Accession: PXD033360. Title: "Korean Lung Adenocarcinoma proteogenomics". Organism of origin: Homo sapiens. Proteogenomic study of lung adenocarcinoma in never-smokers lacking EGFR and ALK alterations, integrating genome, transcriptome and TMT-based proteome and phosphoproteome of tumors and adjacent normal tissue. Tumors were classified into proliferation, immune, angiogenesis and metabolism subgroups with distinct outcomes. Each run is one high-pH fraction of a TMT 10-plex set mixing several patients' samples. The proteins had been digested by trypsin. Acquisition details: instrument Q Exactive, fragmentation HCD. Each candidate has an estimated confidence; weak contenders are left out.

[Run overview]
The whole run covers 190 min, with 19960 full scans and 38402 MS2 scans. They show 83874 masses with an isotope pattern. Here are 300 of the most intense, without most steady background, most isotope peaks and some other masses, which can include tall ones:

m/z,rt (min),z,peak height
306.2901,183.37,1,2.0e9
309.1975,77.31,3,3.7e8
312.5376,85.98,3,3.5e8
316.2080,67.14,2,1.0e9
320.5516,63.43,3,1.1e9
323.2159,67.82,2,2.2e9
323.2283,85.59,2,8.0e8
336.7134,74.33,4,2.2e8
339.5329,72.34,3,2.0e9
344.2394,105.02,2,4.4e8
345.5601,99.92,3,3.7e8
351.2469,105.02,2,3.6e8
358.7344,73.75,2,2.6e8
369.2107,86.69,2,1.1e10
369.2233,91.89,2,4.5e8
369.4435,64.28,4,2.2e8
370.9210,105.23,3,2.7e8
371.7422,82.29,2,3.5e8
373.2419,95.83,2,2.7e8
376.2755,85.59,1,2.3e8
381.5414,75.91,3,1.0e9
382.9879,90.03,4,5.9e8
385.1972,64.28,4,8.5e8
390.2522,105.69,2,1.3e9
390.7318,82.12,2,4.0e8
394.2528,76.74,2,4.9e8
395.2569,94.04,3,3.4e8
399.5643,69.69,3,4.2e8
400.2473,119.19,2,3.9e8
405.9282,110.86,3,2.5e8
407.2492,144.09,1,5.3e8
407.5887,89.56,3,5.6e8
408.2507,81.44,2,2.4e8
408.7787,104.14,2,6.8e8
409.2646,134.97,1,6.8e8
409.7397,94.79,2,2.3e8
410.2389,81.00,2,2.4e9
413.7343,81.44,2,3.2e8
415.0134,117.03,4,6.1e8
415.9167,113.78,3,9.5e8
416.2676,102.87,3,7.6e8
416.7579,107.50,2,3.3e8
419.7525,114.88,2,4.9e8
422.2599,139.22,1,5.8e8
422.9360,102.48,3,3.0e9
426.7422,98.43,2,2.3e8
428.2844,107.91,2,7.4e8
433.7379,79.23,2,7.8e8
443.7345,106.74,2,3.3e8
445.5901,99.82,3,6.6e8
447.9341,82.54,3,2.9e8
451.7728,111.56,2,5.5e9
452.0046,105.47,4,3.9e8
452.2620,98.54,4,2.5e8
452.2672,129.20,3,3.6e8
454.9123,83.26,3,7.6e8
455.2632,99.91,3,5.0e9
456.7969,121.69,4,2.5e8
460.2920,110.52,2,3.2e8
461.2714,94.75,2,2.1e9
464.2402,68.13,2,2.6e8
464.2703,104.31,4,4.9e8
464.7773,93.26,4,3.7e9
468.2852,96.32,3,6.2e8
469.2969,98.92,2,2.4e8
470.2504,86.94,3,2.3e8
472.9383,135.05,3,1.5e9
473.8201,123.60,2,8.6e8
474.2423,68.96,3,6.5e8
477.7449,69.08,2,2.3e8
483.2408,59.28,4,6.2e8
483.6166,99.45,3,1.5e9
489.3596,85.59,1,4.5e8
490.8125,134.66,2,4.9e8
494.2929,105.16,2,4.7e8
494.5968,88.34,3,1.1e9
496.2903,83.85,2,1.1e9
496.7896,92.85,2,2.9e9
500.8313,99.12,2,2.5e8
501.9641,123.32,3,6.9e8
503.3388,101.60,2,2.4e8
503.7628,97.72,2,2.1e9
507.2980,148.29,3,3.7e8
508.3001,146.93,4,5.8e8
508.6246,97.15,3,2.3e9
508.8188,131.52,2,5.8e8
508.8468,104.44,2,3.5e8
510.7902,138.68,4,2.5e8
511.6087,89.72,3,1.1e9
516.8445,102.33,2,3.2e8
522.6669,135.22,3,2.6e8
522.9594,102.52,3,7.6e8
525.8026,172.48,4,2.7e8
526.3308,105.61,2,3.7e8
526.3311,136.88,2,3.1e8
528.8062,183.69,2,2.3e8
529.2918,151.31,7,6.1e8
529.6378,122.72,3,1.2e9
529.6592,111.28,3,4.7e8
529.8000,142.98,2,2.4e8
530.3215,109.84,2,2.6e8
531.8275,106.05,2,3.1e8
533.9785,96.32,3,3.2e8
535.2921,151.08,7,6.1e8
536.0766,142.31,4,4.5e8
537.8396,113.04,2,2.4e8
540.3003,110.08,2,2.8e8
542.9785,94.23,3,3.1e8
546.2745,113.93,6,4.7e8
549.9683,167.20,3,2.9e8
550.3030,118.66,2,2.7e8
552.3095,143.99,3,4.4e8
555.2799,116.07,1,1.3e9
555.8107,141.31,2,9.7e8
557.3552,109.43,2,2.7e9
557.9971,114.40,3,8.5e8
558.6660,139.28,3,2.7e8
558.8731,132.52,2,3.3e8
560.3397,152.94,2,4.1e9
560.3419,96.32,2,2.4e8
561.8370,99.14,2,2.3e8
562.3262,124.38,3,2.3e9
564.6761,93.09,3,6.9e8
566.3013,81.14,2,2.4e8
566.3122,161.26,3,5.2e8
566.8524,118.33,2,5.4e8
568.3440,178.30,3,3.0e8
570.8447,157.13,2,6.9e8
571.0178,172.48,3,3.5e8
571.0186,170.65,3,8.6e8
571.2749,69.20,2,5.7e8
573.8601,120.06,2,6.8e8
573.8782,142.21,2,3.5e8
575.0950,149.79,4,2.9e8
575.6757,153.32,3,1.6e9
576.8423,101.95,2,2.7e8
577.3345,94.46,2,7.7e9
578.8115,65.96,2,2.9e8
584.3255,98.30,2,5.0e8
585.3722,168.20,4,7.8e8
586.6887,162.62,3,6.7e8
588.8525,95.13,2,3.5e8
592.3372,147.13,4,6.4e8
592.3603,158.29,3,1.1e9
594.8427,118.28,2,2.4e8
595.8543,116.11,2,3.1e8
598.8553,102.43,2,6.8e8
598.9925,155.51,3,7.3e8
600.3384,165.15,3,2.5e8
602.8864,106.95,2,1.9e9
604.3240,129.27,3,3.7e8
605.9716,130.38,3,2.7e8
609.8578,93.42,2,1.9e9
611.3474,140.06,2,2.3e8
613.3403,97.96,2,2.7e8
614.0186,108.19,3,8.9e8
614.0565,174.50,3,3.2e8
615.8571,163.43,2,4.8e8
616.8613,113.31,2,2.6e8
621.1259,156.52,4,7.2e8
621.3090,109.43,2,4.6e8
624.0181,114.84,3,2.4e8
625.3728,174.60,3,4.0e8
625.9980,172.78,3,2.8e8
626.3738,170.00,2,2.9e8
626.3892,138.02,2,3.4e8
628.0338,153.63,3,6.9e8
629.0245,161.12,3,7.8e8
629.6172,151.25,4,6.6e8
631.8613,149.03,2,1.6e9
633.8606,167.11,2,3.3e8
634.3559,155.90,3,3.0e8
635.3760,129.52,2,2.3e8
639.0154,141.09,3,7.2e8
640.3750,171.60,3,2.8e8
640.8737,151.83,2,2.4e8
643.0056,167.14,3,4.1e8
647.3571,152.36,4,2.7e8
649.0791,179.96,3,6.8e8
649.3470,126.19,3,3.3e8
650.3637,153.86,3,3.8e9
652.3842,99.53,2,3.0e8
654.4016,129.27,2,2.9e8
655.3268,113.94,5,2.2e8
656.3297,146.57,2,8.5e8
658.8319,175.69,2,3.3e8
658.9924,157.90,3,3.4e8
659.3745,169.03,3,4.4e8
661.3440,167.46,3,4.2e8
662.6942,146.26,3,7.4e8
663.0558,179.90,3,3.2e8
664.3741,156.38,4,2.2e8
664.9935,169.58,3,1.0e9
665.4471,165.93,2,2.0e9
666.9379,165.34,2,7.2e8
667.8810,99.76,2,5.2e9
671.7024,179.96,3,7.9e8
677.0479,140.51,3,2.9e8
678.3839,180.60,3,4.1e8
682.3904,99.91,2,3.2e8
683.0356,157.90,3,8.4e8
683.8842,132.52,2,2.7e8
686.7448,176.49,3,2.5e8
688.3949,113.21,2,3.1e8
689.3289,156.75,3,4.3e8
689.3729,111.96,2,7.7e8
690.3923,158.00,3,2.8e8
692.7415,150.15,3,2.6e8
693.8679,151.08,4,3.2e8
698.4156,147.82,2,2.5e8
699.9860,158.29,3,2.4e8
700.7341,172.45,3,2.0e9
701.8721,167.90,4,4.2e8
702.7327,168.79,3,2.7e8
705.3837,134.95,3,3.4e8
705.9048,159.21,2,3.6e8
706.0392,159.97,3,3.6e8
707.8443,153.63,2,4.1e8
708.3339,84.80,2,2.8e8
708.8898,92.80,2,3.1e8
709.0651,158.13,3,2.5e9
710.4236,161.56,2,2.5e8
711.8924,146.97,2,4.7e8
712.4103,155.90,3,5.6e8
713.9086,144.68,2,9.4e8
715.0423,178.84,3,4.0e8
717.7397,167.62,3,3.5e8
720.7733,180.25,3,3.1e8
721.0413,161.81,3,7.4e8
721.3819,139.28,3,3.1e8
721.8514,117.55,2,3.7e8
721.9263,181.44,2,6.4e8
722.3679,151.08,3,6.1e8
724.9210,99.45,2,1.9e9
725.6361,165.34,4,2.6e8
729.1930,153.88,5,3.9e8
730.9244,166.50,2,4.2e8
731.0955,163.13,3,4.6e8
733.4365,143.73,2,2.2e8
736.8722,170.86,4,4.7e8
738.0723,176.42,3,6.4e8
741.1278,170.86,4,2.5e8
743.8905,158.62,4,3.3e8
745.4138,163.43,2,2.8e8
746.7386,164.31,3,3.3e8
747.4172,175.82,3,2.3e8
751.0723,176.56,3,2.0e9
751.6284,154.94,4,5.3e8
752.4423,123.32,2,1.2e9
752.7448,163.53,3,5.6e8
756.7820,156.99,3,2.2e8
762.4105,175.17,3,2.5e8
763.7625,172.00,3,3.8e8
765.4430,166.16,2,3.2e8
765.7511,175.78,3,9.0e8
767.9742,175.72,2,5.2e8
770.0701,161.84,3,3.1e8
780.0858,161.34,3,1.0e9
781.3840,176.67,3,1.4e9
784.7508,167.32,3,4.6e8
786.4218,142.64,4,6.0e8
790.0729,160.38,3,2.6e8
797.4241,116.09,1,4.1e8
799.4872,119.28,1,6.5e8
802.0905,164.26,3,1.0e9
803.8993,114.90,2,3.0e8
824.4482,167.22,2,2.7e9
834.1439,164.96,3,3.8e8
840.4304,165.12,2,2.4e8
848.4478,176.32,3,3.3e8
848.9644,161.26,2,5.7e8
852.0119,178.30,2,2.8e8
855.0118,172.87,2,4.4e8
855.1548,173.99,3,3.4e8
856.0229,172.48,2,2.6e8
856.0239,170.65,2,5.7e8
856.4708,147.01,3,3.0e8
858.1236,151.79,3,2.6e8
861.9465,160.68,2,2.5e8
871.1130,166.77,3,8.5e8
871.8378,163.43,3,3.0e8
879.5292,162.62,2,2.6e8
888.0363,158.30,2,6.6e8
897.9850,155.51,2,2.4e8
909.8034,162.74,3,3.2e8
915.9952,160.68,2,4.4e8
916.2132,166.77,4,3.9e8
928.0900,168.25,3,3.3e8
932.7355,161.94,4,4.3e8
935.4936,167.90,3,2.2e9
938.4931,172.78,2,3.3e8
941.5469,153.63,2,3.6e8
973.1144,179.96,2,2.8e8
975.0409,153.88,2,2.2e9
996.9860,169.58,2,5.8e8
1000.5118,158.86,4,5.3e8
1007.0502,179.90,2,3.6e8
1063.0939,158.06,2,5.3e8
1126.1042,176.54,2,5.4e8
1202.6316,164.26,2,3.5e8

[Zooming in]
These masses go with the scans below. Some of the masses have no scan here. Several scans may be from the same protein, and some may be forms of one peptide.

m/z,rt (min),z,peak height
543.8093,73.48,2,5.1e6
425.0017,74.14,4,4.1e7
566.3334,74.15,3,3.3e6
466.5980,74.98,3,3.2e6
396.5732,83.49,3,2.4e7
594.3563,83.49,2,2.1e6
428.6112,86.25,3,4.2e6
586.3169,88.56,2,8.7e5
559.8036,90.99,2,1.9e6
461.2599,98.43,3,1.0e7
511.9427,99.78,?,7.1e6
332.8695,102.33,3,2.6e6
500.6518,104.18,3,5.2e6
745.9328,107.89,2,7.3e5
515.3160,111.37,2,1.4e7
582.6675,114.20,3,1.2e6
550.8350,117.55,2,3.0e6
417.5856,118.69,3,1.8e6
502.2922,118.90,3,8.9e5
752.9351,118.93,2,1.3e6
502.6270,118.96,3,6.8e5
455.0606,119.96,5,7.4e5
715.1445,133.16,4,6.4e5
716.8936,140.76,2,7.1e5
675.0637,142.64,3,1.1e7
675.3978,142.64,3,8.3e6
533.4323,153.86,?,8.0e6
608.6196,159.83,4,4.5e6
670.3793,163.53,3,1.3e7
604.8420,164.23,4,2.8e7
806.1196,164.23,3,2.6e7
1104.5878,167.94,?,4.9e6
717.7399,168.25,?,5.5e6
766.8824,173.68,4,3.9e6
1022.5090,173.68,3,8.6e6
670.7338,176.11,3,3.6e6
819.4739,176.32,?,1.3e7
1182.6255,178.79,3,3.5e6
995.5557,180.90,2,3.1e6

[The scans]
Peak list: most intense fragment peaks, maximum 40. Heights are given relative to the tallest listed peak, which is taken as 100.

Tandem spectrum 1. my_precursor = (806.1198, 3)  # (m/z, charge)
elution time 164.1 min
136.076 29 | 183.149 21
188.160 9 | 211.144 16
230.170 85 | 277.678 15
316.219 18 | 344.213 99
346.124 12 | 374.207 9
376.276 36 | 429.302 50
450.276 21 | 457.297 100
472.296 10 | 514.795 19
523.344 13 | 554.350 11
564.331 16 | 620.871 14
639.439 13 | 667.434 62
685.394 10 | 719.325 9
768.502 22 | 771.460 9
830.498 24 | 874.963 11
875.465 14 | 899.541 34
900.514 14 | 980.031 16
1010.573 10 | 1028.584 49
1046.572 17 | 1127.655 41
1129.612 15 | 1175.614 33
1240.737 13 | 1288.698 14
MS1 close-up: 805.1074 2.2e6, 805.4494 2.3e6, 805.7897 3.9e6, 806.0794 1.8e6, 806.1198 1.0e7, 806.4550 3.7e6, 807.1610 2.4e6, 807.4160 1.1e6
Call: [TMT6plex]-NLPIYSENIIEM[Oxidation]YRGK[TMT6plex] isolated at M+2
Confidence: 0.60
Competing matches: -
Marked peaks:
136.08 → Y immonium
183.15 → internal LP-CO
211.14 → internal LP
230.17 → tag ion
316.22 → a1
344.21 → b1
374.21 → internal PIY
376.28 → y1
429.30 → a2
457.30 → b2
554.35 → b3
639.44 → a4
667.43 → b4
830.50 → b5
1046.57 → b7

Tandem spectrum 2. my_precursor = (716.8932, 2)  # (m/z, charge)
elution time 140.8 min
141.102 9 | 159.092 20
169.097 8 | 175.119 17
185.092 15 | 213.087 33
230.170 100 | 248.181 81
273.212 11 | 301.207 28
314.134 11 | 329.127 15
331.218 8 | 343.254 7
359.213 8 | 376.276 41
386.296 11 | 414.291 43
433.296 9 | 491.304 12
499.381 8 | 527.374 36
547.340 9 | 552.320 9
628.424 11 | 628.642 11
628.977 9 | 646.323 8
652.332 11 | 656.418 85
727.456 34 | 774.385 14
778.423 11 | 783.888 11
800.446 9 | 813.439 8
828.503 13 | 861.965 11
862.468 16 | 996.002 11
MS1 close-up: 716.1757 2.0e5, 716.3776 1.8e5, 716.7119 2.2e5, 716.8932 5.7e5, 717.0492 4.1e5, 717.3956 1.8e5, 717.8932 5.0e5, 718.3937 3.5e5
Call: unassigned

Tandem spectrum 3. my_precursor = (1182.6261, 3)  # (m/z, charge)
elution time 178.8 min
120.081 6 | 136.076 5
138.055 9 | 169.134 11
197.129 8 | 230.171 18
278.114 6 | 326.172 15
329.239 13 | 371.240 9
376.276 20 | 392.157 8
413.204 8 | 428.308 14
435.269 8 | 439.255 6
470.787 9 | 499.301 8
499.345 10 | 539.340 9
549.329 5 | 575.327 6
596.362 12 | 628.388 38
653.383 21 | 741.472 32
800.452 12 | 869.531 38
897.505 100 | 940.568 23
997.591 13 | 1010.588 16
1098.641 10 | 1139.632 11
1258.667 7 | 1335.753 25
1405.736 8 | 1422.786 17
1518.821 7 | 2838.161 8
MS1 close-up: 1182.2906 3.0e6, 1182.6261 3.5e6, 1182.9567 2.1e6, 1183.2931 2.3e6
Call: [TMT6plex]-VVAELQAGTC[Carbamidomethyl]FINNYNVSPVELPFGGYK[TMT6plex] isolated at M+1
Confidence: 0.95
Competing matches: -
Marked peaks:
120.08 → F immonium
136.08 → Y immonium
169.13 → internal PV-CO
197.13 → internal PV
230.17 → tag ion
278.11 → internal NY
326.17 → internal PVE
329.24 → b1
376.28 → y1
392.16 → internal NNY
413.20 → internal SPVE
428.31 → b2
439.26 → internal PVEL
499.35 → b3
539.34 → y2
596.36 → y3
628.39 → b4
653.38 → y4
741.47 → b5
800.45 → y5
869.53 → b6
897.51 → y6
940.57 → b7
997.59 → b8
1010.59 → y7
1098.64 → b9
1139.63 → y8
1258.67 → b10
1335.75 → y10
1405.74 → b11
1422.79 → y11
1518.82 → b12

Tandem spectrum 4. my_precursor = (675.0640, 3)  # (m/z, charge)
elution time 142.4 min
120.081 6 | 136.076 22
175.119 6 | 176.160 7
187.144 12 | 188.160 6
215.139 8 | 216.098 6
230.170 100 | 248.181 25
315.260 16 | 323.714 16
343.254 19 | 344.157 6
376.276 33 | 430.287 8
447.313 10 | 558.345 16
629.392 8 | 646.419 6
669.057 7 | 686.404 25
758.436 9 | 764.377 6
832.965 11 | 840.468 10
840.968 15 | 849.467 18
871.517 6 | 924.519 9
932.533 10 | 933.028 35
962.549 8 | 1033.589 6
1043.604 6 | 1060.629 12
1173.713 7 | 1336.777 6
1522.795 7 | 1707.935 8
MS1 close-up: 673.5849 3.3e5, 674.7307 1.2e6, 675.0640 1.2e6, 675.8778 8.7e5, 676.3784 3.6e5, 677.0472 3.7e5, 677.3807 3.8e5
Call: [TMT6plex]-ISQQYLATLENRK[TMT6plex] isolated at M+1
Confidence: 0.99
Competing matches: -
Marked peaks:
136.08 → Y immonium
187.14 → internal TL-CO
215.14 → internal TL
216.10 → internal SQ
230.17 → tag ion
315.26 → a1
323.71 → y3++
343.25 → b1
344.16 → internal SQQ
376.28 → y1
430.29 → b2
558.35 → b3
629.39 → y3-NH3
646.42 → y3
669.06 → prec-NH3+++
686.40 → b4
758.44 → y4-NH3
840.47 → y12++
840.97 → y12++ 13C
849.47 → b5
871.52 → y5-NH3
962.55 → b6
1033.59 → b7
1043.60 → y7-NH3
1060.63 → y7
1173.71 → y8
1336.78 → y9

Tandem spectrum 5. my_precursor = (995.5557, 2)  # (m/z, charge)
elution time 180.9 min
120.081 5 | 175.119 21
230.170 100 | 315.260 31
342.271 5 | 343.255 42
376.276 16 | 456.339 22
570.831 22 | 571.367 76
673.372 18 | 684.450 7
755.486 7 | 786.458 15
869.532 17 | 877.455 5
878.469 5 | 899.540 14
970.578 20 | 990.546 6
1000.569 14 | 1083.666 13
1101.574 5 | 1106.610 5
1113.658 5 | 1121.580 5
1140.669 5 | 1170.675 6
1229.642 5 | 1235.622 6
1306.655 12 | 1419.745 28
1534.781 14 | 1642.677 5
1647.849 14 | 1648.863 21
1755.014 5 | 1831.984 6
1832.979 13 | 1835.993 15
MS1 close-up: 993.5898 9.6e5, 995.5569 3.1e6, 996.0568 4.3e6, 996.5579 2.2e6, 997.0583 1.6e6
Call: [TMT6plex]-ILDIANMLGLSNTVMR
Confidence: 0.99
Competing matches: -
Marked peaks:
175.12 → y1
230.17 → tag ion
315.26 → a1
343.26 → b1
456.34 → b2
571.37 → b3
684.45 → b4
755.49 → b5
869.53 → b6
877.46 → y8
990.55 → y9
1000.57 → b7
1113.66 → b8
1121.58 → y10
1170.68 → b9
1235.62 → y11
1306.66 → y12
1419.75 → y13
1534.78 → y14
1647.85 → y15
1648.86 → y15 13C

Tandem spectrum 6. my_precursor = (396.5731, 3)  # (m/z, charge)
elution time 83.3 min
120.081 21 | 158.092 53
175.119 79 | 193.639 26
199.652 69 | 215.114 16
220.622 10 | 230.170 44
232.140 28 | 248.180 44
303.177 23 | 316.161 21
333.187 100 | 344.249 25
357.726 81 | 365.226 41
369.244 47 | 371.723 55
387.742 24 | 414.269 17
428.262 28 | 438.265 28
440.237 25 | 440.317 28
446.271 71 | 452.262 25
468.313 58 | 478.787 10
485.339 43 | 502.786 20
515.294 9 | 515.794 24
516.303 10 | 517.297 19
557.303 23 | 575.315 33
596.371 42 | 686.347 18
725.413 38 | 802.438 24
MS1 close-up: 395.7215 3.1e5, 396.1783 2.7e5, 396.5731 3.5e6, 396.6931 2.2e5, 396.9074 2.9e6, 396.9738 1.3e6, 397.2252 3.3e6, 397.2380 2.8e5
Call: [TMT6plex]-RVQELTGR
Confidence: 0.99
Competing matches: -
Marked peaks:
158.09 → y1-NH3
175.12 → y1
193.64 → b1++
215.11 → y2-NH3
230.17 → tag ion
232.14 → y2
316.16 → y3-NH3
333.19 → y3
371.72 → b4++
428.26 → b5++
446.27 → y4
468.31 → b2-NH3
478.79 → b6++
485.34 → b2
557.30 → y5-H2O
575.32 → y5
596.37 → b3-NH3
686.35 → y6-NH3
725.41 → b4-NH3
802.44 → y7

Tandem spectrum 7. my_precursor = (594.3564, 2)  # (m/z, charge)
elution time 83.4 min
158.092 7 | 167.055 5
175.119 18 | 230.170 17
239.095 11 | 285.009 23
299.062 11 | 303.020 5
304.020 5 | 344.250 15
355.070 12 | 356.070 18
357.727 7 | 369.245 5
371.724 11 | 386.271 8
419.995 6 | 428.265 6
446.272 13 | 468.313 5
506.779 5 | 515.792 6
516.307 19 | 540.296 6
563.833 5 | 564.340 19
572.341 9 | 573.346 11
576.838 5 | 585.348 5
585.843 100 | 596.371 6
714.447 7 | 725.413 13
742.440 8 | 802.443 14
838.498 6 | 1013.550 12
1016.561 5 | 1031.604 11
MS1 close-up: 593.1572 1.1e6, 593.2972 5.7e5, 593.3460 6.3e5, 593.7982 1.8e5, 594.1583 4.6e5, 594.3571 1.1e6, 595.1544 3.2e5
The same neutral mass as scan 6, at another charge and at about the same time. The peaks in common include scan 6's b4++, b5++, y1, y4 and y7.
Call: [TMT6plex]-RVQELTGR
Confidence: 0.95
Competing matches: -
Marked peaks:
158.09 → y1-NH3
175.12 → y1
230.17 → tag ion
371.72 → b4++
386.27 → b1
428.27 → b5++
446.27 → y4
468.31 → b2-NH3
585.35 → prec-H2O++
585.84 → prec-NH3++
596.37 → b3-NH3
714.45 → a4
725.41 → b4-NH3
742.44 → b4
802.44 → y7
838.50 → b5-NH3

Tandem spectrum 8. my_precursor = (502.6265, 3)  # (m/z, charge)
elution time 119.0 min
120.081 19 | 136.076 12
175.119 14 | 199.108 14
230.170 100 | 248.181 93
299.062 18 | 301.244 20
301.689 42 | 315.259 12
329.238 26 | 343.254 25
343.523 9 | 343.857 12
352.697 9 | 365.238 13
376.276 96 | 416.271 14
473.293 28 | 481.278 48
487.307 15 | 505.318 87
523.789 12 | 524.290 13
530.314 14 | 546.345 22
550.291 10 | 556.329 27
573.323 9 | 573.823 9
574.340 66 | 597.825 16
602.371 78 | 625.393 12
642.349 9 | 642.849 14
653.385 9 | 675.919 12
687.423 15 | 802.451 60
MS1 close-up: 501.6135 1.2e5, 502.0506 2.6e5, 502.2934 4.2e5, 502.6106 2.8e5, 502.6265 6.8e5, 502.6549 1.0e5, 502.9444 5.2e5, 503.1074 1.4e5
Call: [TMT6plex]-VSGTLDTPEK[TMT6plex] isolated at M+1
Confidence: 0.99
Competing matches: -
Marked peaks:
199.11 → internal TP
230.17 → tag ion
301.24 → a1
301.69 → y3++
329.24 → b1
376.28 → y1
416.27 → b2
473.29 → b3
487.31 → y2-H2O
505.32 → y2
546.35 → a4
556.33 → b4-H2O
574.34 → b4
602.37 → y3
687.42 → b5
802.45 → b6

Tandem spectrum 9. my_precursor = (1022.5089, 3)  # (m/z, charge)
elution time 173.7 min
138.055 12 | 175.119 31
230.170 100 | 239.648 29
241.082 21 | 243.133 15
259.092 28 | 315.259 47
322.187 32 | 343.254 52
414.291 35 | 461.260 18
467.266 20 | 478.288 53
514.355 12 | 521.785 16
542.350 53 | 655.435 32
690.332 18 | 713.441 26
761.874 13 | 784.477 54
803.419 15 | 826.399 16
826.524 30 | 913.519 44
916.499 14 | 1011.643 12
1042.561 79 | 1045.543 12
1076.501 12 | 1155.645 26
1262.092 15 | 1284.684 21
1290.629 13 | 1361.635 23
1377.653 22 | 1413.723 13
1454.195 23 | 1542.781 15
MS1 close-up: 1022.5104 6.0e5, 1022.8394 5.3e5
Call: [TMT6plex]-IAQLEEELEEEQSNMELLNDRFR isolated at M+1
Confidence: 0.99
Competing matches: -
Marked peaks:
175.12 → y1
230.17 → tag ion
239.65 → y3++
241.08 → internal EE-H2O
243.13 → internal LE
259.09 → internal EE
315.26 → a1
322.19 → y2
343.25 → b1
414.29 → b2
461.26 → y3-NH3
467.27 → y7++
478.29 → y3
514.36 → a3
542.35 → b3
655.44 → b4
690.33 → y5-NH3
761.87 → y12++
784.48 → b5
803.42 → y6-NH3
826.40 → y13++
913.52 → b6
916.50 → y7-NH3
1042.56 → b7
1045.54 → y8-NH3
1076.50 → y17++
1155.65 → b8
1262.09 → y20++
1284.68 → b9
1290.63 → y10-NH3
1361.64 → y22++
1377.65 → y11-NH3
1413.72 → b10
1542.78 → b11

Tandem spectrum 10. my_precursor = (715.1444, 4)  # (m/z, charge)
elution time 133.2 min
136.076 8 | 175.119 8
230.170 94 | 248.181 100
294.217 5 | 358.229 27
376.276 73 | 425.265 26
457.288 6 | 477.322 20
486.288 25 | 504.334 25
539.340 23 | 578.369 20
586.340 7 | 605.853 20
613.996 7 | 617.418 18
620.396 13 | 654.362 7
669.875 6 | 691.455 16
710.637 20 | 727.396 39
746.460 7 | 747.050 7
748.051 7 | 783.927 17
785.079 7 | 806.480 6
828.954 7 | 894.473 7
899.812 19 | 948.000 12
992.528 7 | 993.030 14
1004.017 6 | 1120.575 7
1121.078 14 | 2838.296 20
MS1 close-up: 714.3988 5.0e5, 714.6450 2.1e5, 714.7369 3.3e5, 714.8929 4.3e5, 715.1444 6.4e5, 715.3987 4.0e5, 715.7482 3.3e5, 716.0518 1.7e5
Call: [TMT6plex]-K[TMT6plex]FDEEFTARQEAQAELQK[TMT6plex] isolated at M+2
Confidence: 0.75
Competing matches: [TMT6plex]-ATLPEADRERGAIM[Oxidation]GIQGEIQK[TMT6plex] [0.15]
Marked peaks (top candidate):
230.17 → tag ion
294.22 → b1++
376.28 → y1
425.27 → b3++
504.33 → y2
614.00 → b11+++
617.42 → y3
746.46 → y4
747.05 → b15+++
1004.02 → y15++

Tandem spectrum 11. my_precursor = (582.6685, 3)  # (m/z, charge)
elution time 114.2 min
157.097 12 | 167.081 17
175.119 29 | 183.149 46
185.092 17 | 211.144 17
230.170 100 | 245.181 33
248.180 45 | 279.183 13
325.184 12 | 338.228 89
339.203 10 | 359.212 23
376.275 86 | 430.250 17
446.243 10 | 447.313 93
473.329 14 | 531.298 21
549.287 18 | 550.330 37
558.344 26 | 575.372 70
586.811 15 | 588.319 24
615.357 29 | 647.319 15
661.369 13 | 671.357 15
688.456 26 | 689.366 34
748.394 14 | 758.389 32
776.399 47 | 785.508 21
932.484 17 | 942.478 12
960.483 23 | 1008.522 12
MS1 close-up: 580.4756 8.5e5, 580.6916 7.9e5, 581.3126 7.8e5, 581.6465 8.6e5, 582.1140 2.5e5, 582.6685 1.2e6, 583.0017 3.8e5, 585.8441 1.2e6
Call: [TMT6plex]-EATGTSPSPLQAK[TMT6plex] isolated at M+1
Confidence: 0.99
Competing matches: -
Marked peaks:
157.10 → internal SP-CO
167.08 → internal SP-H2O
183.15 → internal PL-CO
185.09 → internal SP
211.14 → internal PL
230.17 → tag ion
339.20 → internal PLQ
359.21 → b1
376.28 → y1
430.25 → b2
447.31 → y2
531.30 → b3
558.34 → y3-NH3
575.37 → y3
588.32 → b4
661.37 → a5
671.36 → b5-H2O
688.46 → y4
689.37 → b5
758.39 → b6-H2O
776.40 → b6
785.51 → y5
932.48 → a8
942.48 → b8-H2O
960.48 → b8

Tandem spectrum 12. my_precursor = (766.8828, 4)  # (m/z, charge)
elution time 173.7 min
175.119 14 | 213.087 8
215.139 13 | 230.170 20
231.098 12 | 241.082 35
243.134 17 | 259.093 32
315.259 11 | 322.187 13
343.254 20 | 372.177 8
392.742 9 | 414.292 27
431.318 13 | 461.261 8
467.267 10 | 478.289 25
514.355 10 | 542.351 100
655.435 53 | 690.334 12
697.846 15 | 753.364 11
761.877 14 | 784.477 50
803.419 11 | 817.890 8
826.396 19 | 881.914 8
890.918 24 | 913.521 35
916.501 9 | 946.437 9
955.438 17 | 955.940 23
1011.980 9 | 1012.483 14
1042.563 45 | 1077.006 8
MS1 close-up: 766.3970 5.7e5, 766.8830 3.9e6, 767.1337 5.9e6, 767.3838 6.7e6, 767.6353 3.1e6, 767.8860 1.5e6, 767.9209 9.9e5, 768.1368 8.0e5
Call: [TMT6plex]-IAQLEEELEEEQSNMELLNDRFR
Confidence: 0.99
Competing matches: -
Marked peaks:
175.12 → y1
215.14 → internal LE-CO
230.17 → tag ion
231.10 → internal EE-CO
241.08 → internal EE-H2O
243.13 → internal LE
259.09 → internal EE
315.26 → a1
322.19 → y2
343.25 → b1
372.18 → internal LEE
414.29 → b2
461.26 → y3-NH3
467.27 → y7++
478.29 → y3
514.36 → a3
542.35 → b3
655.44 → b4
690.33 → y5-NH3
697.85 → y11++
753.36 → y12-NH3++
761.88 → y12++
784.48 → b5
803.42 → y6-NH3
817.89 → y13-NH3++
826.40 → y13++
881.91 → y14-H2O++
890.92 → y14++
913.52 → b6
916.50 → y7-NH3
946.44 → y15-H2O++
955.44 → y15++
955.94 → y15++ 13C
1011.98 → y16++
1012.48 → y16++ 13C
1042.56 → b7

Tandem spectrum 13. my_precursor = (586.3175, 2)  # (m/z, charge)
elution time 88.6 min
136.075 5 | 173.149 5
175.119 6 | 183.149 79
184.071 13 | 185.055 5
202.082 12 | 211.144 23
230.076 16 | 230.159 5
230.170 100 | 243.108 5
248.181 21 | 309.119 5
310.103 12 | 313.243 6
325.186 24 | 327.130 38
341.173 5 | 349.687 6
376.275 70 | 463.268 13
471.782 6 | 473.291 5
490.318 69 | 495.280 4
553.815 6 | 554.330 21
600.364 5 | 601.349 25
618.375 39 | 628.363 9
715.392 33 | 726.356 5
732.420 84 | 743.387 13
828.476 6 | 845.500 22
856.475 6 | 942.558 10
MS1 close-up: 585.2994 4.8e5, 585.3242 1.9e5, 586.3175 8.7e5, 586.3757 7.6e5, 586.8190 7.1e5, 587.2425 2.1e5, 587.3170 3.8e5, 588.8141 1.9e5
Call: NDPLNQNK[TMT6plex]
Confidence: 0.99
Competing matches: -
Marked peaks:
183.15 → internal PL-CO
202.08 → a2
211.14 → internal PL
230.08 → b2
230.17 → tag ion
243.11 → internal NQ
309.12 → b3-H2O
310.10 → b3-NH3
325.19 → internal PLN
327.13 → b3
376.28 → y1
463.27 → y6-NH3++
471.78 → y6++
473.29 → y2-NH3
490.32 → y2
600.36 → y3-H2O
601.35 → y3-NH3
618.38 → y3
715.39 → y4-NH3
732.42 → y4
828.48 → y5-NH3
845.50 → y5
942.56 → y6

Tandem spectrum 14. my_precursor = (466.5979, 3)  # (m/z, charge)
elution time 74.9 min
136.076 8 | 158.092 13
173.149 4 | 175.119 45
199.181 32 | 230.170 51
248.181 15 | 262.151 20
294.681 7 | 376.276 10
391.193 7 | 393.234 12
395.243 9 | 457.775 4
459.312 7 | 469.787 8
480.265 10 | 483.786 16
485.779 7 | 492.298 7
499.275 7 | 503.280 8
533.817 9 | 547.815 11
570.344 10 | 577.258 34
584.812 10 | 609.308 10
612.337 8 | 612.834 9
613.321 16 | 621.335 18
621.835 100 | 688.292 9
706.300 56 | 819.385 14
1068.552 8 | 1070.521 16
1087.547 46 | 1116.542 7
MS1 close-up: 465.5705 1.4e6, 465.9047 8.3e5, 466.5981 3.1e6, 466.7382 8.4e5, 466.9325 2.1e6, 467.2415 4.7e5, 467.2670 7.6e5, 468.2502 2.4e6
Call: [TMT6plex]-YSEK[TMT6plex]QER
Confidence: 0.99
Competing matches: -
Marked peaks:
136.08 → Y immonium
158.09 → y1-NH3
175.12 → y1
230.17 → tag ion
393.23 → b1
395.24 → y4++
480.27 → b2
483.79 → b4++
503.28 → y6++
547.82 → b5++
609.31 → b3
612.34 → b6++
612.83 → b6++ 13C

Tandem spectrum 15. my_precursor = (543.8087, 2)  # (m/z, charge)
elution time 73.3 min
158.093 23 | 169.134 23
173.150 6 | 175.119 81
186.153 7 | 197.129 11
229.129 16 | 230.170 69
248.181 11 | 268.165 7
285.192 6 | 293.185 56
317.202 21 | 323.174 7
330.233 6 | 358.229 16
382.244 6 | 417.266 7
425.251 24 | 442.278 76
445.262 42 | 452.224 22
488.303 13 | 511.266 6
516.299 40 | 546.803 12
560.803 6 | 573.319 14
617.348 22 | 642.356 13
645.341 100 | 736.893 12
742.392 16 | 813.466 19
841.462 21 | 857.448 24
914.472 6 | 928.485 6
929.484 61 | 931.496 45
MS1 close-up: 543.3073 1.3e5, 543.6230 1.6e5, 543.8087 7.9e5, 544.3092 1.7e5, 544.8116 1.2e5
Call: [TMT6plex]-SQAEPVAR
Confidence: 0.99
Competing matches: -
Marked peaks:
158.09 → y1-NH3
169.13 → internal PV-CO
175.12 → y1
197.13 → internal PV
229.13 → y2-NH3
230.17 → tag ion
268.17 → internal PVA
317.20 → b1
417.27 → a2
425.25 → y4-NH3
442.28 → y4
445.26 → b2
488.30 → a3
516.30 → b3
617.35 → a4
642.36 → y6
645.34 → b4
742.39 → b5
813.47 → a6
841.46 → b6

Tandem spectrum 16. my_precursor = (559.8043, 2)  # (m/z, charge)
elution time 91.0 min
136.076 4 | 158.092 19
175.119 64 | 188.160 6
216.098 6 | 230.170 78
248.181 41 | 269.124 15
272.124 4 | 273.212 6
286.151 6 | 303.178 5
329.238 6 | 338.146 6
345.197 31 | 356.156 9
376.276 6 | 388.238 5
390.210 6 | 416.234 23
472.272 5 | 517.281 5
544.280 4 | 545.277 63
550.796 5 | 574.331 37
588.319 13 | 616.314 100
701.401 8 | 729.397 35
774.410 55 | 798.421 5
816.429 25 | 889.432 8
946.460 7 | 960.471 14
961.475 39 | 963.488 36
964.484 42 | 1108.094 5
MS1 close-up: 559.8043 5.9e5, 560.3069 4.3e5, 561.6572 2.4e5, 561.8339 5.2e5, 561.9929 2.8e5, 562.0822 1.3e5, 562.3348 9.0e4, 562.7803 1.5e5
Call: [TMT6plex]-DAEALSQR
Confidence: 0.99
Competing matches: -
Marked peaks:
158.09 → y1-NH3
175.12 → y1
216.10 → internal SQ
230.17 → tag ion
272.12 → internal AEA
286.15 → y2-NH3
303.18 → y2
345.20 → b1
388.24 → a2
390.21 → y3
416.23 → b2
517.28 → a3
545.28 → b3
550.80 → prec-H2O++
574.33 → y5
588.32 → a4
616.31 → b4
701.40 → a5
729.40 → b5
774.41 → y7
798.42 → b6-H2O
816.43 → b6

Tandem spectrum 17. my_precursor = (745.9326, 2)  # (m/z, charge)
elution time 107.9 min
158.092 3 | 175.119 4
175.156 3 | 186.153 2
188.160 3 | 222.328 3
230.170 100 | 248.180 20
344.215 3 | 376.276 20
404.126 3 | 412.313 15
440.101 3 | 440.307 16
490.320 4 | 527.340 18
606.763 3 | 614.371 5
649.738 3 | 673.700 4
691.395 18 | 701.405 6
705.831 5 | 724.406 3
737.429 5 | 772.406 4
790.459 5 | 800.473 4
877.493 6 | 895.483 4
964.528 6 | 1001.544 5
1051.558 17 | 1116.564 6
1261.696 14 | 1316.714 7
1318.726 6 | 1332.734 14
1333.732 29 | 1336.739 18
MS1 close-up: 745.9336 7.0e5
Call: [TMT6plex]-PLSSSVSNNK[TMT6plex]
Confidence: 0.99
Competing matches: -
Marked peaks:
230.17 → tag ion
376.28 → y1
412.31 → a2
440.31 → b2
490.32 → y2
527.34 → b3
614.37 → b4
691.40 → y4
701.41 → b5
790.46 → y5
800.47 → b6
877.49 → y6
964.53 → y7
1001.54 → b8
1051.56 → y8

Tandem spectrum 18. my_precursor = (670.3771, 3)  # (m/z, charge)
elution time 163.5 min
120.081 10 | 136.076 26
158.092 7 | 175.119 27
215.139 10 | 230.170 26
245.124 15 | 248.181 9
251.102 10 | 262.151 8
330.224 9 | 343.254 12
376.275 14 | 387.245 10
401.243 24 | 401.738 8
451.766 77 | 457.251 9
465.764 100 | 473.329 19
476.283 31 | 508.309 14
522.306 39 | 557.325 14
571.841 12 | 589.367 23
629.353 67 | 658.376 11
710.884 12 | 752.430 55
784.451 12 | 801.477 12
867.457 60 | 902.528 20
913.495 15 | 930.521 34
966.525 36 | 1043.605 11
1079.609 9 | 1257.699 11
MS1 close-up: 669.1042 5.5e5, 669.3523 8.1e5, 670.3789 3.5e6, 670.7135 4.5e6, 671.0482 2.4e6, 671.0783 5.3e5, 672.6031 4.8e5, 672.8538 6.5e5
Call: [TMT6plex]-RSTLNELVDYITISR
Confidence: 0.99
Competing matches: -
Marked peaks:
136.08 → Y immonium
158.09 → y1-NH3
175.12 → y1
215.14 → internal TL
230.17 → tag ion
245.12 → y2-NH3
262.15 → y2
401.24 → b5++
457.25 → b6-NH3++
465.76 → b6++
476.28 → y4
522.31 → b7++
557.33 → b3-NH3
571.84 → b8++
589.37 → y5
629.35 → b9++
710.88 → b10++
752.43 → y6
784.45 → b5-NH3
801.48 → b5
867.46 → y7
902.53 → a6
913.50 → b6-NH3
930.52 → b6
966.53 → y8
1043.61 → b7
1079.61 → y9
1257.70 → b9

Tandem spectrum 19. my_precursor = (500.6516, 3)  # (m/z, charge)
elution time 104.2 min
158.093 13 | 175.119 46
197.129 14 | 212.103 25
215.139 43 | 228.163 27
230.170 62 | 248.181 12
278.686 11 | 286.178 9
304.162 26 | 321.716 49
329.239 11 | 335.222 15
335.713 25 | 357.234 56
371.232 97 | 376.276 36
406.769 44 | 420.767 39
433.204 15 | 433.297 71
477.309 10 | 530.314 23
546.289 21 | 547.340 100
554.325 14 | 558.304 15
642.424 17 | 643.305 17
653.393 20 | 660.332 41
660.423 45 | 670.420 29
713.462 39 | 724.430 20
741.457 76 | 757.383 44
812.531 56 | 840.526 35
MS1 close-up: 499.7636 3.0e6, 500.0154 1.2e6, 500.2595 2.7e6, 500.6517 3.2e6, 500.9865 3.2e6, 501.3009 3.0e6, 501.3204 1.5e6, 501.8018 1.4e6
Call: [TMT6plex]-RGAGVAVLNGK[TMT6plex]
Confidence: 0.99
Competing matches: -
Marked peaks:
230.17 → tag ion
286.18 → b4++
335.71 → b5++
371.23 → b6++
376.28 → y1
420.77 → b7++
433.30 → y2
477.31 → b8++
530.31 → y3-NH3
547.34 → y3
554.33 → b4-NH3
642.42 → a5
653.39 → b5-NH3
660.42 → y4
670.42 → b5
713.46 → a6
724.43 → b6-NH3
741.46 → b6
812.53 → a7
840.53 → b7

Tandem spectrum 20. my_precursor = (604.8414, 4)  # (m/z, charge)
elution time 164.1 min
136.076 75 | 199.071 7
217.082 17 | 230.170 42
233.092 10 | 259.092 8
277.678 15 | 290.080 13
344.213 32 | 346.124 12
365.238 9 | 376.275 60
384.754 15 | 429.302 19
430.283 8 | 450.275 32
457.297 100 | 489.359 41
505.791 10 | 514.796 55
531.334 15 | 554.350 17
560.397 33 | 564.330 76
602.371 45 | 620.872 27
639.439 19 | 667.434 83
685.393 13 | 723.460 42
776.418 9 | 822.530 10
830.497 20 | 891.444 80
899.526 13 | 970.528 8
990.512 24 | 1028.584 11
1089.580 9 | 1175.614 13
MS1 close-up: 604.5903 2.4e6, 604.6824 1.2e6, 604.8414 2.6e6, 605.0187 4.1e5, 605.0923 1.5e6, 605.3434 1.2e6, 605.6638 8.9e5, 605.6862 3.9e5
Call: [TMT6plex]-NLPIYSENIIEM[Oxidation]YRGK[TMT6plex] isolated at M+2
Confidence: 0.50
Competing matches: -
Marked peaks:
136.08 → Y immonium
230.17 → tag ion
344.21 → b1
376.28 → y1
429.30 → a2
457.30 → b2
554.35 → b3
639.44 → a4
667.43 → b4
830.50 → b5
899.53 → b6-H2O

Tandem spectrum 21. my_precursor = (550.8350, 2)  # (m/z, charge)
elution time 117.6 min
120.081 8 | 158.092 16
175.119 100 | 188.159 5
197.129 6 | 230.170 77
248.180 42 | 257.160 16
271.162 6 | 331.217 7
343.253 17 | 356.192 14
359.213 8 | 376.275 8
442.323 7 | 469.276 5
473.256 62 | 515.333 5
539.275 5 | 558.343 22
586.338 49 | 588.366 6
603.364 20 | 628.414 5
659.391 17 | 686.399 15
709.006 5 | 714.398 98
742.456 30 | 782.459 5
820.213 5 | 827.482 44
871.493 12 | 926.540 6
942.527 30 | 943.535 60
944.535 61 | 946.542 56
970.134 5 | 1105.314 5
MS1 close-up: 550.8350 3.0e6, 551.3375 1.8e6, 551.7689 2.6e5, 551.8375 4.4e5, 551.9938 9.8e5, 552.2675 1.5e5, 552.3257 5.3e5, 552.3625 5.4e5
Call: [TMT6plex]-ENLQLVR
Confidence: 0.99
Competing matches: -
Marked peaks:
158.09 → y1-NH3
175.12 → y1
230.17 → tag ion
257.16 → y2-NH3
331.22 → a1
356.19 → internal NLQ
359.21 → b1
469.28 → internal NLQL
473.26 → b2
515.33 → y4
558.34 → a3
586.34 → b3
628.41 → y5
686.40 → a4
714.40 → b4
742.46 → y6
827.48 → b5

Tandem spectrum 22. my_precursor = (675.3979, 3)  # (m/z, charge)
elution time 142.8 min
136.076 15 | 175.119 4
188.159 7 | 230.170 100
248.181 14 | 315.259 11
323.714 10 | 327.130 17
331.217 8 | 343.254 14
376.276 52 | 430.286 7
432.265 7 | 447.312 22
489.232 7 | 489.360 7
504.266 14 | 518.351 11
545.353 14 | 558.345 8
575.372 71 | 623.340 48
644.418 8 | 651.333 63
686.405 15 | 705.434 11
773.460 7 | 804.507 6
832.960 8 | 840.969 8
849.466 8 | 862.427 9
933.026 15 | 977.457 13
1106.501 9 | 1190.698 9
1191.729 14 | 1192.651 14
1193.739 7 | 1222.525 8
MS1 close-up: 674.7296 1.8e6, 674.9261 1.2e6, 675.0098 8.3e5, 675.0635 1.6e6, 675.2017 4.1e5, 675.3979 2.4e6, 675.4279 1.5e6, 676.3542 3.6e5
Call: [TMT6plex]-ISQQYLATLENRK[TMT6plex] isolated at M+2
Confidence: 0.99
Competing matches: -
Marked peaks:
136.08 → Y immonium
230.17 → tag ion
315.26 → a1
323.71 → y3++
343.25 → b1
376.28 → y1
430.29 → b2
558.35 → b3
686.41 → b4
849.47 → b5

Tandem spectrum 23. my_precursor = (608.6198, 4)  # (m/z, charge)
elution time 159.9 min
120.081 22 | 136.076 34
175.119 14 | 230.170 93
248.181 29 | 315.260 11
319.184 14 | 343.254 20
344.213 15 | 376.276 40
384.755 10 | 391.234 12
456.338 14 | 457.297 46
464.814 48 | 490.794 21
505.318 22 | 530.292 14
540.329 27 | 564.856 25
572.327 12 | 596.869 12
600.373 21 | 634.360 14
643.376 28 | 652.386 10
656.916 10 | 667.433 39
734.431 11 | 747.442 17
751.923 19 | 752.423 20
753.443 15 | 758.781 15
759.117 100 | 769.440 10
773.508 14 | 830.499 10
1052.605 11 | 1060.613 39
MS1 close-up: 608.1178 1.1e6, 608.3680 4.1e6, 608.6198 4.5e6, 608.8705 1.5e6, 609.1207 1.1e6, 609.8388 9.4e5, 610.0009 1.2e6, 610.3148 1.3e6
Call: [TMT6plex]-LLK[TMT6plex]DAEALSQRLEEK[TMT6plex] isolated at M+1
Confidence: 0.99
Competing matches: -
Marked peaks:
230.17 → tag ion
315.26 → a1
343.25 → b1
376.28 → y1
456.34 → b2
464.81 → b4++
505.32 → y2
564.86 → b6++
600.37 → b7++
634.36 → y3
656.92 → b8++
747.44 → y4
751.92 → y11++
752.42 → y11++ 13C

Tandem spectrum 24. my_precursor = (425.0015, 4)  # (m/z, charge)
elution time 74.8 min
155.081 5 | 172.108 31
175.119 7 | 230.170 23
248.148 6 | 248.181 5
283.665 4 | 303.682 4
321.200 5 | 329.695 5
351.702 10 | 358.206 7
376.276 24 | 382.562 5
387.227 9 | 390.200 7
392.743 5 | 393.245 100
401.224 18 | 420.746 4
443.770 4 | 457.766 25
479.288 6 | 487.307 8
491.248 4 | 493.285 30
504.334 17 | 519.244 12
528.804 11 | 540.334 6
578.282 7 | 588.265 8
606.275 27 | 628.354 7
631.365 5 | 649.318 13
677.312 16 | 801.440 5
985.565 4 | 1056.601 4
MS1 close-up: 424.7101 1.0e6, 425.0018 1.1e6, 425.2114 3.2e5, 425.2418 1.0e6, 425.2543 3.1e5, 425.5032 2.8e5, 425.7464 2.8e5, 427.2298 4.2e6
Call: [TMT6plex]-RAQSELAAHQK[TMT6plex]
Confidence: 0.99
Competing matches: -
Marked peaks:
230.17 → tag ion
321.20 → y3++
376.28 → y1
401.22 → b5++
420.75 → prec-NH3++++
457.77 → b6++
487.31 → y2-NH3
493.29 → b7++
504.33 → y2
528.80 → b8++
801.44 → b5
985.57 → b7
1056.60 → b8

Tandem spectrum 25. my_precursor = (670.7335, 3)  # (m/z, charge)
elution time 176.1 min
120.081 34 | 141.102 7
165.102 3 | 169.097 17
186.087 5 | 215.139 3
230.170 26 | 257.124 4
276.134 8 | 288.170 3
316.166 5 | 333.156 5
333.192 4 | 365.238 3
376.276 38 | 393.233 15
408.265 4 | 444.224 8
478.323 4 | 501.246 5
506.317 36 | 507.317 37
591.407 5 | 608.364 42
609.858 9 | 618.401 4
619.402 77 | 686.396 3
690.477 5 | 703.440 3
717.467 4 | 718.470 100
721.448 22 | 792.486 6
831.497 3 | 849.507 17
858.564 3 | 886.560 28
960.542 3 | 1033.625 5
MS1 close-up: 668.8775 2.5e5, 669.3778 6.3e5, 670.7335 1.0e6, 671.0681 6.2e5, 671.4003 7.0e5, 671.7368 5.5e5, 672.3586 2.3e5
Call: [TMT6plex]-YLLVPAFQGALTMK[TMT6plex]
Confidence: 0.99
Competing matches: -
Marked peaks:
120.08 → F immonium
141.10 → internal PA-CO
169.10 → internal PA
186.09 → internal QG
215.14 → internal LT
230.17 → tag ion
257.12 → internal QGA
276.13 → internal FQ
316.17 → internal PAF
333.16 → internal FQG
365.24 → a1
376.28 → y1
393.23 → b1
444.22 → internal PAFQ
478.32 → a2
501.25 → internal PAFQG
506.32 → b2
507.32 → y2
591.41 → a3
608.36 → y3
619.40 → b3
690.48 → a4
703.44 → y4-H2O
718.47 → b4
721.45 → y4
792.49 → y5
831.50 → y6-H2O
849.51 → y6
858.56 → a6
886.56 → b6
960.54 → y7-NH3
1033.63 → b7

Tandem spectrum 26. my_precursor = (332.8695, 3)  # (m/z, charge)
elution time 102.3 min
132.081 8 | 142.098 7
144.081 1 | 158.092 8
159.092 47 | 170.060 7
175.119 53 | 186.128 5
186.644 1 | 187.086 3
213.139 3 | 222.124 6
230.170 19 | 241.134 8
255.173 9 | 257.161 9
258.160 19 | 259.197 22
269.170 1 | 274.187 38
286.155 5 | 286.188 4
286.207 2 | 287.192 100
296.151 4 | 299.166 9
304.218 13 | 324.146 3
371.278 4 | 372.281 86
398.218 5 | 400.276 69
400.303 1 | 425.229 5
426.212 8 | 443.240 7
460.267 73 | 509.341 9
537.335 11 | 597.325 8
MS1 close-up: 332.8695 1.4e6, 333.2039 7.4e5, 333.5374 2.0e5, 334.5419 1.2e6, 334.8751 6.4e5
Call: none found

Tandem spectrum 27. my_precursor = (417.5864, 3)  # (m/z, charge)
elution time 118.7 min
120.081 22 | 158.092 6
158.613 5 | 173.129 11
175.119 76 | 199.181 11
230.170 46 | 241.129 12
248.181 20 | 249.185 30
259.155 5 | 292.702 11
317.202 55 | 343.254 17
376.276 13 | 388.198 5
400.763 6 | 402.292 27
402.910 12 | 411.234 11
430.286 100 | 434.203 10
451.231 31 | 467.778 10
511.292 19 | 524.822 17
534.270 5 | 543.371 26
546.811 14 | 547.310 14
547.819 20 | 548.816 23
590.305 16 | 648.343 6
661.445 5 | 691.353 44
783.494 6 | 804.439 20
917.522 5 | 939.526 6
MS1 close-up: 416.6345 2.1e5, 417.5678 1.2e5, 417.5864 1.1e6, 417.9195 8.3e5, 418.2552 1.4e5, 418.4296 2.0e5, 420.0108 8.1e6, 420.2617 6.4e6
Call: [TMT6plex]-SLITRFER
Confidence: 0.99
Competing matches: -
Marked peaks:
120.08 → F immonium
158.09 → y1-NH3
175.12 → y1
230.17 → tag ion
317.20 → b1
400.76 → b5++
402.29 → a2
411.23 → y6++
430.29 → b2
434.20 → y3-NH3
451.23 → y3
467.78 → y7++
534.27 → internal TRFE
543.37 → b3
590.31 → y4-NH3
691.35 → y5-NH3
783.49 → b5-NH3
804.44 → y6-NH3
917.52 → y7-NH3

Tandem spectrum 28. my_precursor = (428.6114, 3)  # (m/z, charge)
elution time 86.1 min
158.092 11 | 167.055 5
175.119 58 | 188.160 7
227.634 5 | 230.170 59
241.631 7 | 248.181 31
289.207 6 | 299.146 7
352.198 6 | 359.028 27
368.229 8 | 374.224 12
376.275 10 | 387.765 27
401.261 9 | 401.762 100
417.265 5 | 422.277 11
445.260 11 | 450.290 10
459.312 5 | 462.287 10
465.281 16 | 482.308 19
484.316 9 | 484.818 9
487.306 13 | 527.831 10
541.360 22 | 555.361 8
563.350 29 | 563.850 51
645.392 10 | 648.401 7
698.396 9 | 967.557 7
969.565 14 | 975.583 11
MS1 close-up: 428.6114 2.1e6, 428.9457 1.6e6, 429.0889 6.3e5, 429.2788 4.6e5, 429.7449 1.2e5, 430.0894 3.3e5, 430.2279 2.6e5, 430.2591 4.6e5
Call: [TMT6plex]-SGAK[TMT6plex]PPLR
Confidence: 0.99
Competing matches: -
Marked peaks:
158.09 → y1-NH3
175.12 → y1
230.17 → tag ion
289.21 → a1
368.23 → y3-NH3
374.22 → b2
401.76 → b4++
417.27 → a3
445.26 → b3
450.29 → b5++
465.28 → y4-NH3
482.31 → y4
484.32 → y7++
484.82 → y7++ 13C
555.36 → b7++

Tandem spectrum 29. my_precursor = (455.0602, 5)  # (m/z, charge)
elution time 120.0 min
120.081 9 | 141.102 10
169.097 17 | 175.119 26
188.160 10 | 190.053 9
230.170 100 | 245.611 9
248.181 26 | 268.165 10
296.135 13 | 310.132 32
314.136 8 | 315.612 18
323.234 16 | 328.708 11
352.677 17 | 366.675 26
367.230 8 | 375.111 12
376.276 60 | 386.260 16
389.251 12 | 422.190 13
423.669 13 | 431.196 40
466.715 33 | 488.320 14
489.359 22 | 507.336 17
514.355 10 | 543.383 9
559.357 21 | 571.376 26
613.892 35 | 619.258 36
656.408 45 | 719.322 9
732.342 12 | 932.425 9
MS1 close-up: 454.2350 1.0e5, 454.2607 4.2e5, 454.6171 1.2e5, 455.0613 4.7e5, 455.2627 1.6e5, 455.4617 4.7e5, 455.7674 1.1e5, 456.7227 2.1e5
Call: HSHAGELEALGGVK[TMT6plex]PAVLTR
Confidence: 0.99
Competing matches: -
Marked peaks:
141.10 → internal PA-CO
169.10 → internal PA
175.12 → y1
230.17 → tag ion
245.61 → b5++
268.17 → internal PAV
296.14 → internal SHA
310.13 → b6++
328.71 → y6++
366.68 → b7++
389.25 → y3
422.19 → b8-H2O++
431.20 → b8++
466.72 → b9++
488.32 → y4
507.34 → y7++
514.36 → internal GVK[TMT6plex]
559.36 → y5
571.38 → internal GGVK[TMT6plex]
613.89 → y10++
619.26 → b6
656.41 → y6
732.34 → b7
932.43 → b9

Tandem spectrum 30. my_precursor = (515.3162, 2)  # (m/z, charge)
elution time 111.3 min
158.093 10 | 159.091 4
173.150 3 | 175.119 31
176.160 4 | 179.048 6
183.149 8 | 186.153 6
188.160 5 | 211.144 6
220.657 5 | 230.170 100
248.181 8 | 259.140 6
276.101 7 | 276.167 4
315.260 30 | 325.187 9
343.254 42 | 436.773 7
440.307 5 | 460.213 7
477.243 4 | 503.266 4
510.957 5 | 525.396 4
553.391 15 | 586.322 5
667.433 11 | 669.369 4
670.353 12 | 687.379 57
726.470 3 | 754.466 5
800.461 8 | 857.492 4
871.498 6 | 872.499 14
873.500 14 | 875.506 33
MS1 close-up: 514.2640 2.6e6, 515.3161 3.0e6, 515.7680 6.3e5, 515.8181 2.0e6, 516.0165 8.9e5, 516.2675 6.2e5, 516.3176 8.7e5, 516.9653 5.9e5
Call: [TMT6plex]-LPINSTR
Confidence: 0.99
Competing matches: -
Marked peaks:
158.09 → y1-NH3
175.12 → y1
183.15 → internal PI-CO
211.14 → internal PI
230.17 → tag ion
259.14 → y2-NH3
276.17 → y2
315.26 → a1
325.19 → internal PIN
343.25 → b1
440.31 → b2
460.21 → y4-NH3
477.24 → y4
525.40 → a3
553.39 → b3
667.43 → b4
669.37 → y6-H2O
670.35 → y6-NH3
687.38 → y6
726.47 → a5
754.47 → b5

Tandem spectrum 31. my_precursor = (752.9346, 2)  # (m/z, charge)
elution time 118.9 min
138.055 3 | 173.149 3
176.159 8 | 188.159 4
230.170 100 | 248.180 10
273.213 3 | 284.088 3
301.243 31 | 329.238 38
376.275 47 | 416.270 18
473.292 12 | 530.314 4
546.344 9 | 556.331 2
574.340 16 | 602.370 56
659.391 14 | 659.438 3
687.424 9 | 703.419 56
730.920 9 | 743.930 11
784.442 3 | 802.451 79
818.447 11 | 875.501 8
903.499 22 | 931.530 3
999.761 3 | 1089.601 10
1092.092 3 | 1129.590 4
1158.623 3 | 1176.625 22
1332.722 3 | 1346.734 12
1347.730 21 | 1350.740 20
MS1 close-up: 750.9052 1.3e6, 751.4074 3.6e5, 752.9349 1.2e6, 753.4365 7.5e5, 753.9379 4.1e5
Call: [TMT6plex]-VSGTLDTPEK[TMT6plex]
Confidence: 0.99
Competing matches: -
Marked peaks:
230.17 → tag ion
301.24 → a1
329.24 → b1
376.28 → y1
416.27 → b2
473.29 → b3
546.34 → a4
556.33 → b4-H2O
574.34 → b4
602.37 → y3
687.42 → b5
703.42 → y4
743.93 → prec-H2O++
784.44 → b6-H2O
802.45 → b6
818.45 → y5
875.50 → a7
903.50 → b7
931.53 → y6
1089.60 → y8
1129.59 → b9
1158.62 → y9-H2O
1176.63 → y9

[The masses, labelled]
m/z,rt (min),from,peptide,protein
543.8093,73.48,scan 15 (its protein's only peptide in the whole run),[TMT6plex]-SQAEPVAR,KANK3 (rests on one peptide)
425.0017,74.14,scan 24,[TMT6plex]-RAQSELAAHQK[TMT6plex],PSMA1
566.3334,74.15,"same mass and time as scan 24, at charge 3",[TMT6plex]-RAQSELAAHQK[TMT6plex],PSMA1
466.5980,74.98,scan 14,[TMT6plex]-YSEK[TMT6plex]QER,CNN2
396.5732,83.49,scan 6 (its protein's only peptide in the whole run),[TMT6plex]-RVQELTGR,GALE (rests on one peptide)
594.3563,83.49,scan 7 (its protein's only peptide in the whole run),[TMT6plex]-RVQELTGR,GALE (rests on one peptide)
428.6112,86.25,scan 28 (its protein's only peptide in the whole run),[TMT6plex]-SGAK[TMT6plex]PPLR,EDEM3 (rests on one peptide)
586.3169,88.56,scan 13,NDPLNQNK[TMT6plex],MBD2
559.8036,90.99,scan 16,[TMT6plex]-DAEALSQR,MYH10
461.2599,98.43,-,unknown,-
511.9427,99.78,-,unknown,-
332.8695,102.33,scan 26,unknown,-
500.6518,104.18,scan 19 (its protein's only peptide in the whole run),[TMT6plex]-RGAGVAVLNGK[TMT6plex],IVNS1ABP (rests on one peptide)
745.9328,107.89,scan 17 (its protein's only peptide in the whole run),[TMT6plex]-PLSSSVSNNK[TMT6plex],YTHDC1 (rests on one peptide)
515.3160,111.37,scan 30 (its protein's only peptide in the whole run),[TMT6plex]-LPINSTR,MAVS (rests on one peptide)
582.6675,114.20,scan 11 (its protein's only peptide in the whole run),[TMT6plex]-EATGTSPSPLQAK[TMT6plex] isolated at M+1,SYTL2 (rests on one peptide)
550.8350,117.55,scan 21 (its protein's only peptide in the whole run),[TMT6plex]-ENLQLVR,RIN2 (rests on one peptide)
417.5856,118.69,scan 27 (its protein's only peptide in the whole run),[TMT6plex]-SLITRFER,FMNL1 (rests on one peptide)
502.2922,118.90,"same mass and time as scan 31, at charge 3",[TMT6plex]-VSGTLDTPEK[TMT6plex],NIFK
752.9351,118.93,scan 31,[TMT6plex]-VSGTLDTPEK[TMT6plex],NIFK
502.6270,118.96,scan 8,[TMT6plex]-VSGTLDTPEK[TMT6plex] isolated at M+1,NIFK
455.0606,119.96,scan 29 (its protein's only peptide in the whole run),HSHAGELEALGGVK[TMT6plex]PAVLTR,SLC4A1 (rests on one peptide)
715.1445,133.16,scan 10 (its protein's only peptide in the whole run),[TMT6plex]-K[TMT6plex]FDEEFTARQEAQAELQK[TMT6plex] isolated at M+2 (uncertain),"DIAPH2, if the peptide is right (rests on one peptide)"
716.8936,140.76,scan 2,unknown,-
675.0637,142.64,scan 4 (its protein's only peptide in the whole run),[TMT6plex]-ISQQYLATLENRK[TMT6plex] isolated at M+1,GSDMB (rests on one peptide)
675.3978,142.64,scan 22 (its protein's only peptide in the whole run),[TMT6plex]-ISQQYLATLENRK[TMT6plex] isolated at M+2,GSDMB (rests on one peptide)
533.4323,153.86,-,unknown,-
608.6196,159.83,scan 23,[TMT6plex]-LLK[TMT6plex]DAEALSQRLEEK[TMT6plex] isolated at M+1,MYH10
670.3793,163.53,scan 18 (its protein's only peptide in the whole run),[TMT6plex]-RSTLNELVDYITISR,PPP2R5E (rests on one peptide)
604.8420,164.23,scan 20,[TMT6plex]-NLPIYSENIIEM[Oxidation]YRGK[TMT6plex] isolated at M+2 (uncertain),"MYH10, if the peptide is right"
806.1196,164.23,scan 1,[TMT6plex]-NLPIYSENIIEM[Oxidation]YRGK[TMT6plex] isolated at M+2 (uncertain),"MYH10, if the peptide is right"
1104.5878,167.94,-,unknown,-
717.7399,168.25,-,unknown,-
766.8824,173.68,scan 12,[TMT6plex]-IAQLEEELEEEQSNMELLNDRFR,MYH10
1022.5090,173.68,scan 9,[TMT6plex]-IAQLEEELEEEQSNMELLNDRFR isolated at M+1,MYH10
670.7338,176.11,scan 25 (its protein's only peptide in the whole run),[TMT6plex]-YLLVPAFQGALTMK[TMT6plex],IGBP1 (rests on one peptide)
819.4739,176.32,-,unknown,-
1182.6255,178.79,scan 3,[TMT6plex]-VVAELQAGTC[Carbamidomethyl]FINNYNVSPVELPFGGYK[TMT6plex] isolated at M+1,ALDH9A1
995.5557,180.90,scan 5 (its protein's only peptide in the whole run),[TMT6plex]-ILDIANMLGLSNTVMR,GOSR2 (rests on one peptide)

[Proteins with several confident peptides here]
- Scans 9, 12, 16 and 23: 3 peptides of Myosin-10 (MYH10, P35580). These scans cover residues 1397-1411 and 1738-1760 of its 1976 residues. Scans 1 and 20 may belong here too.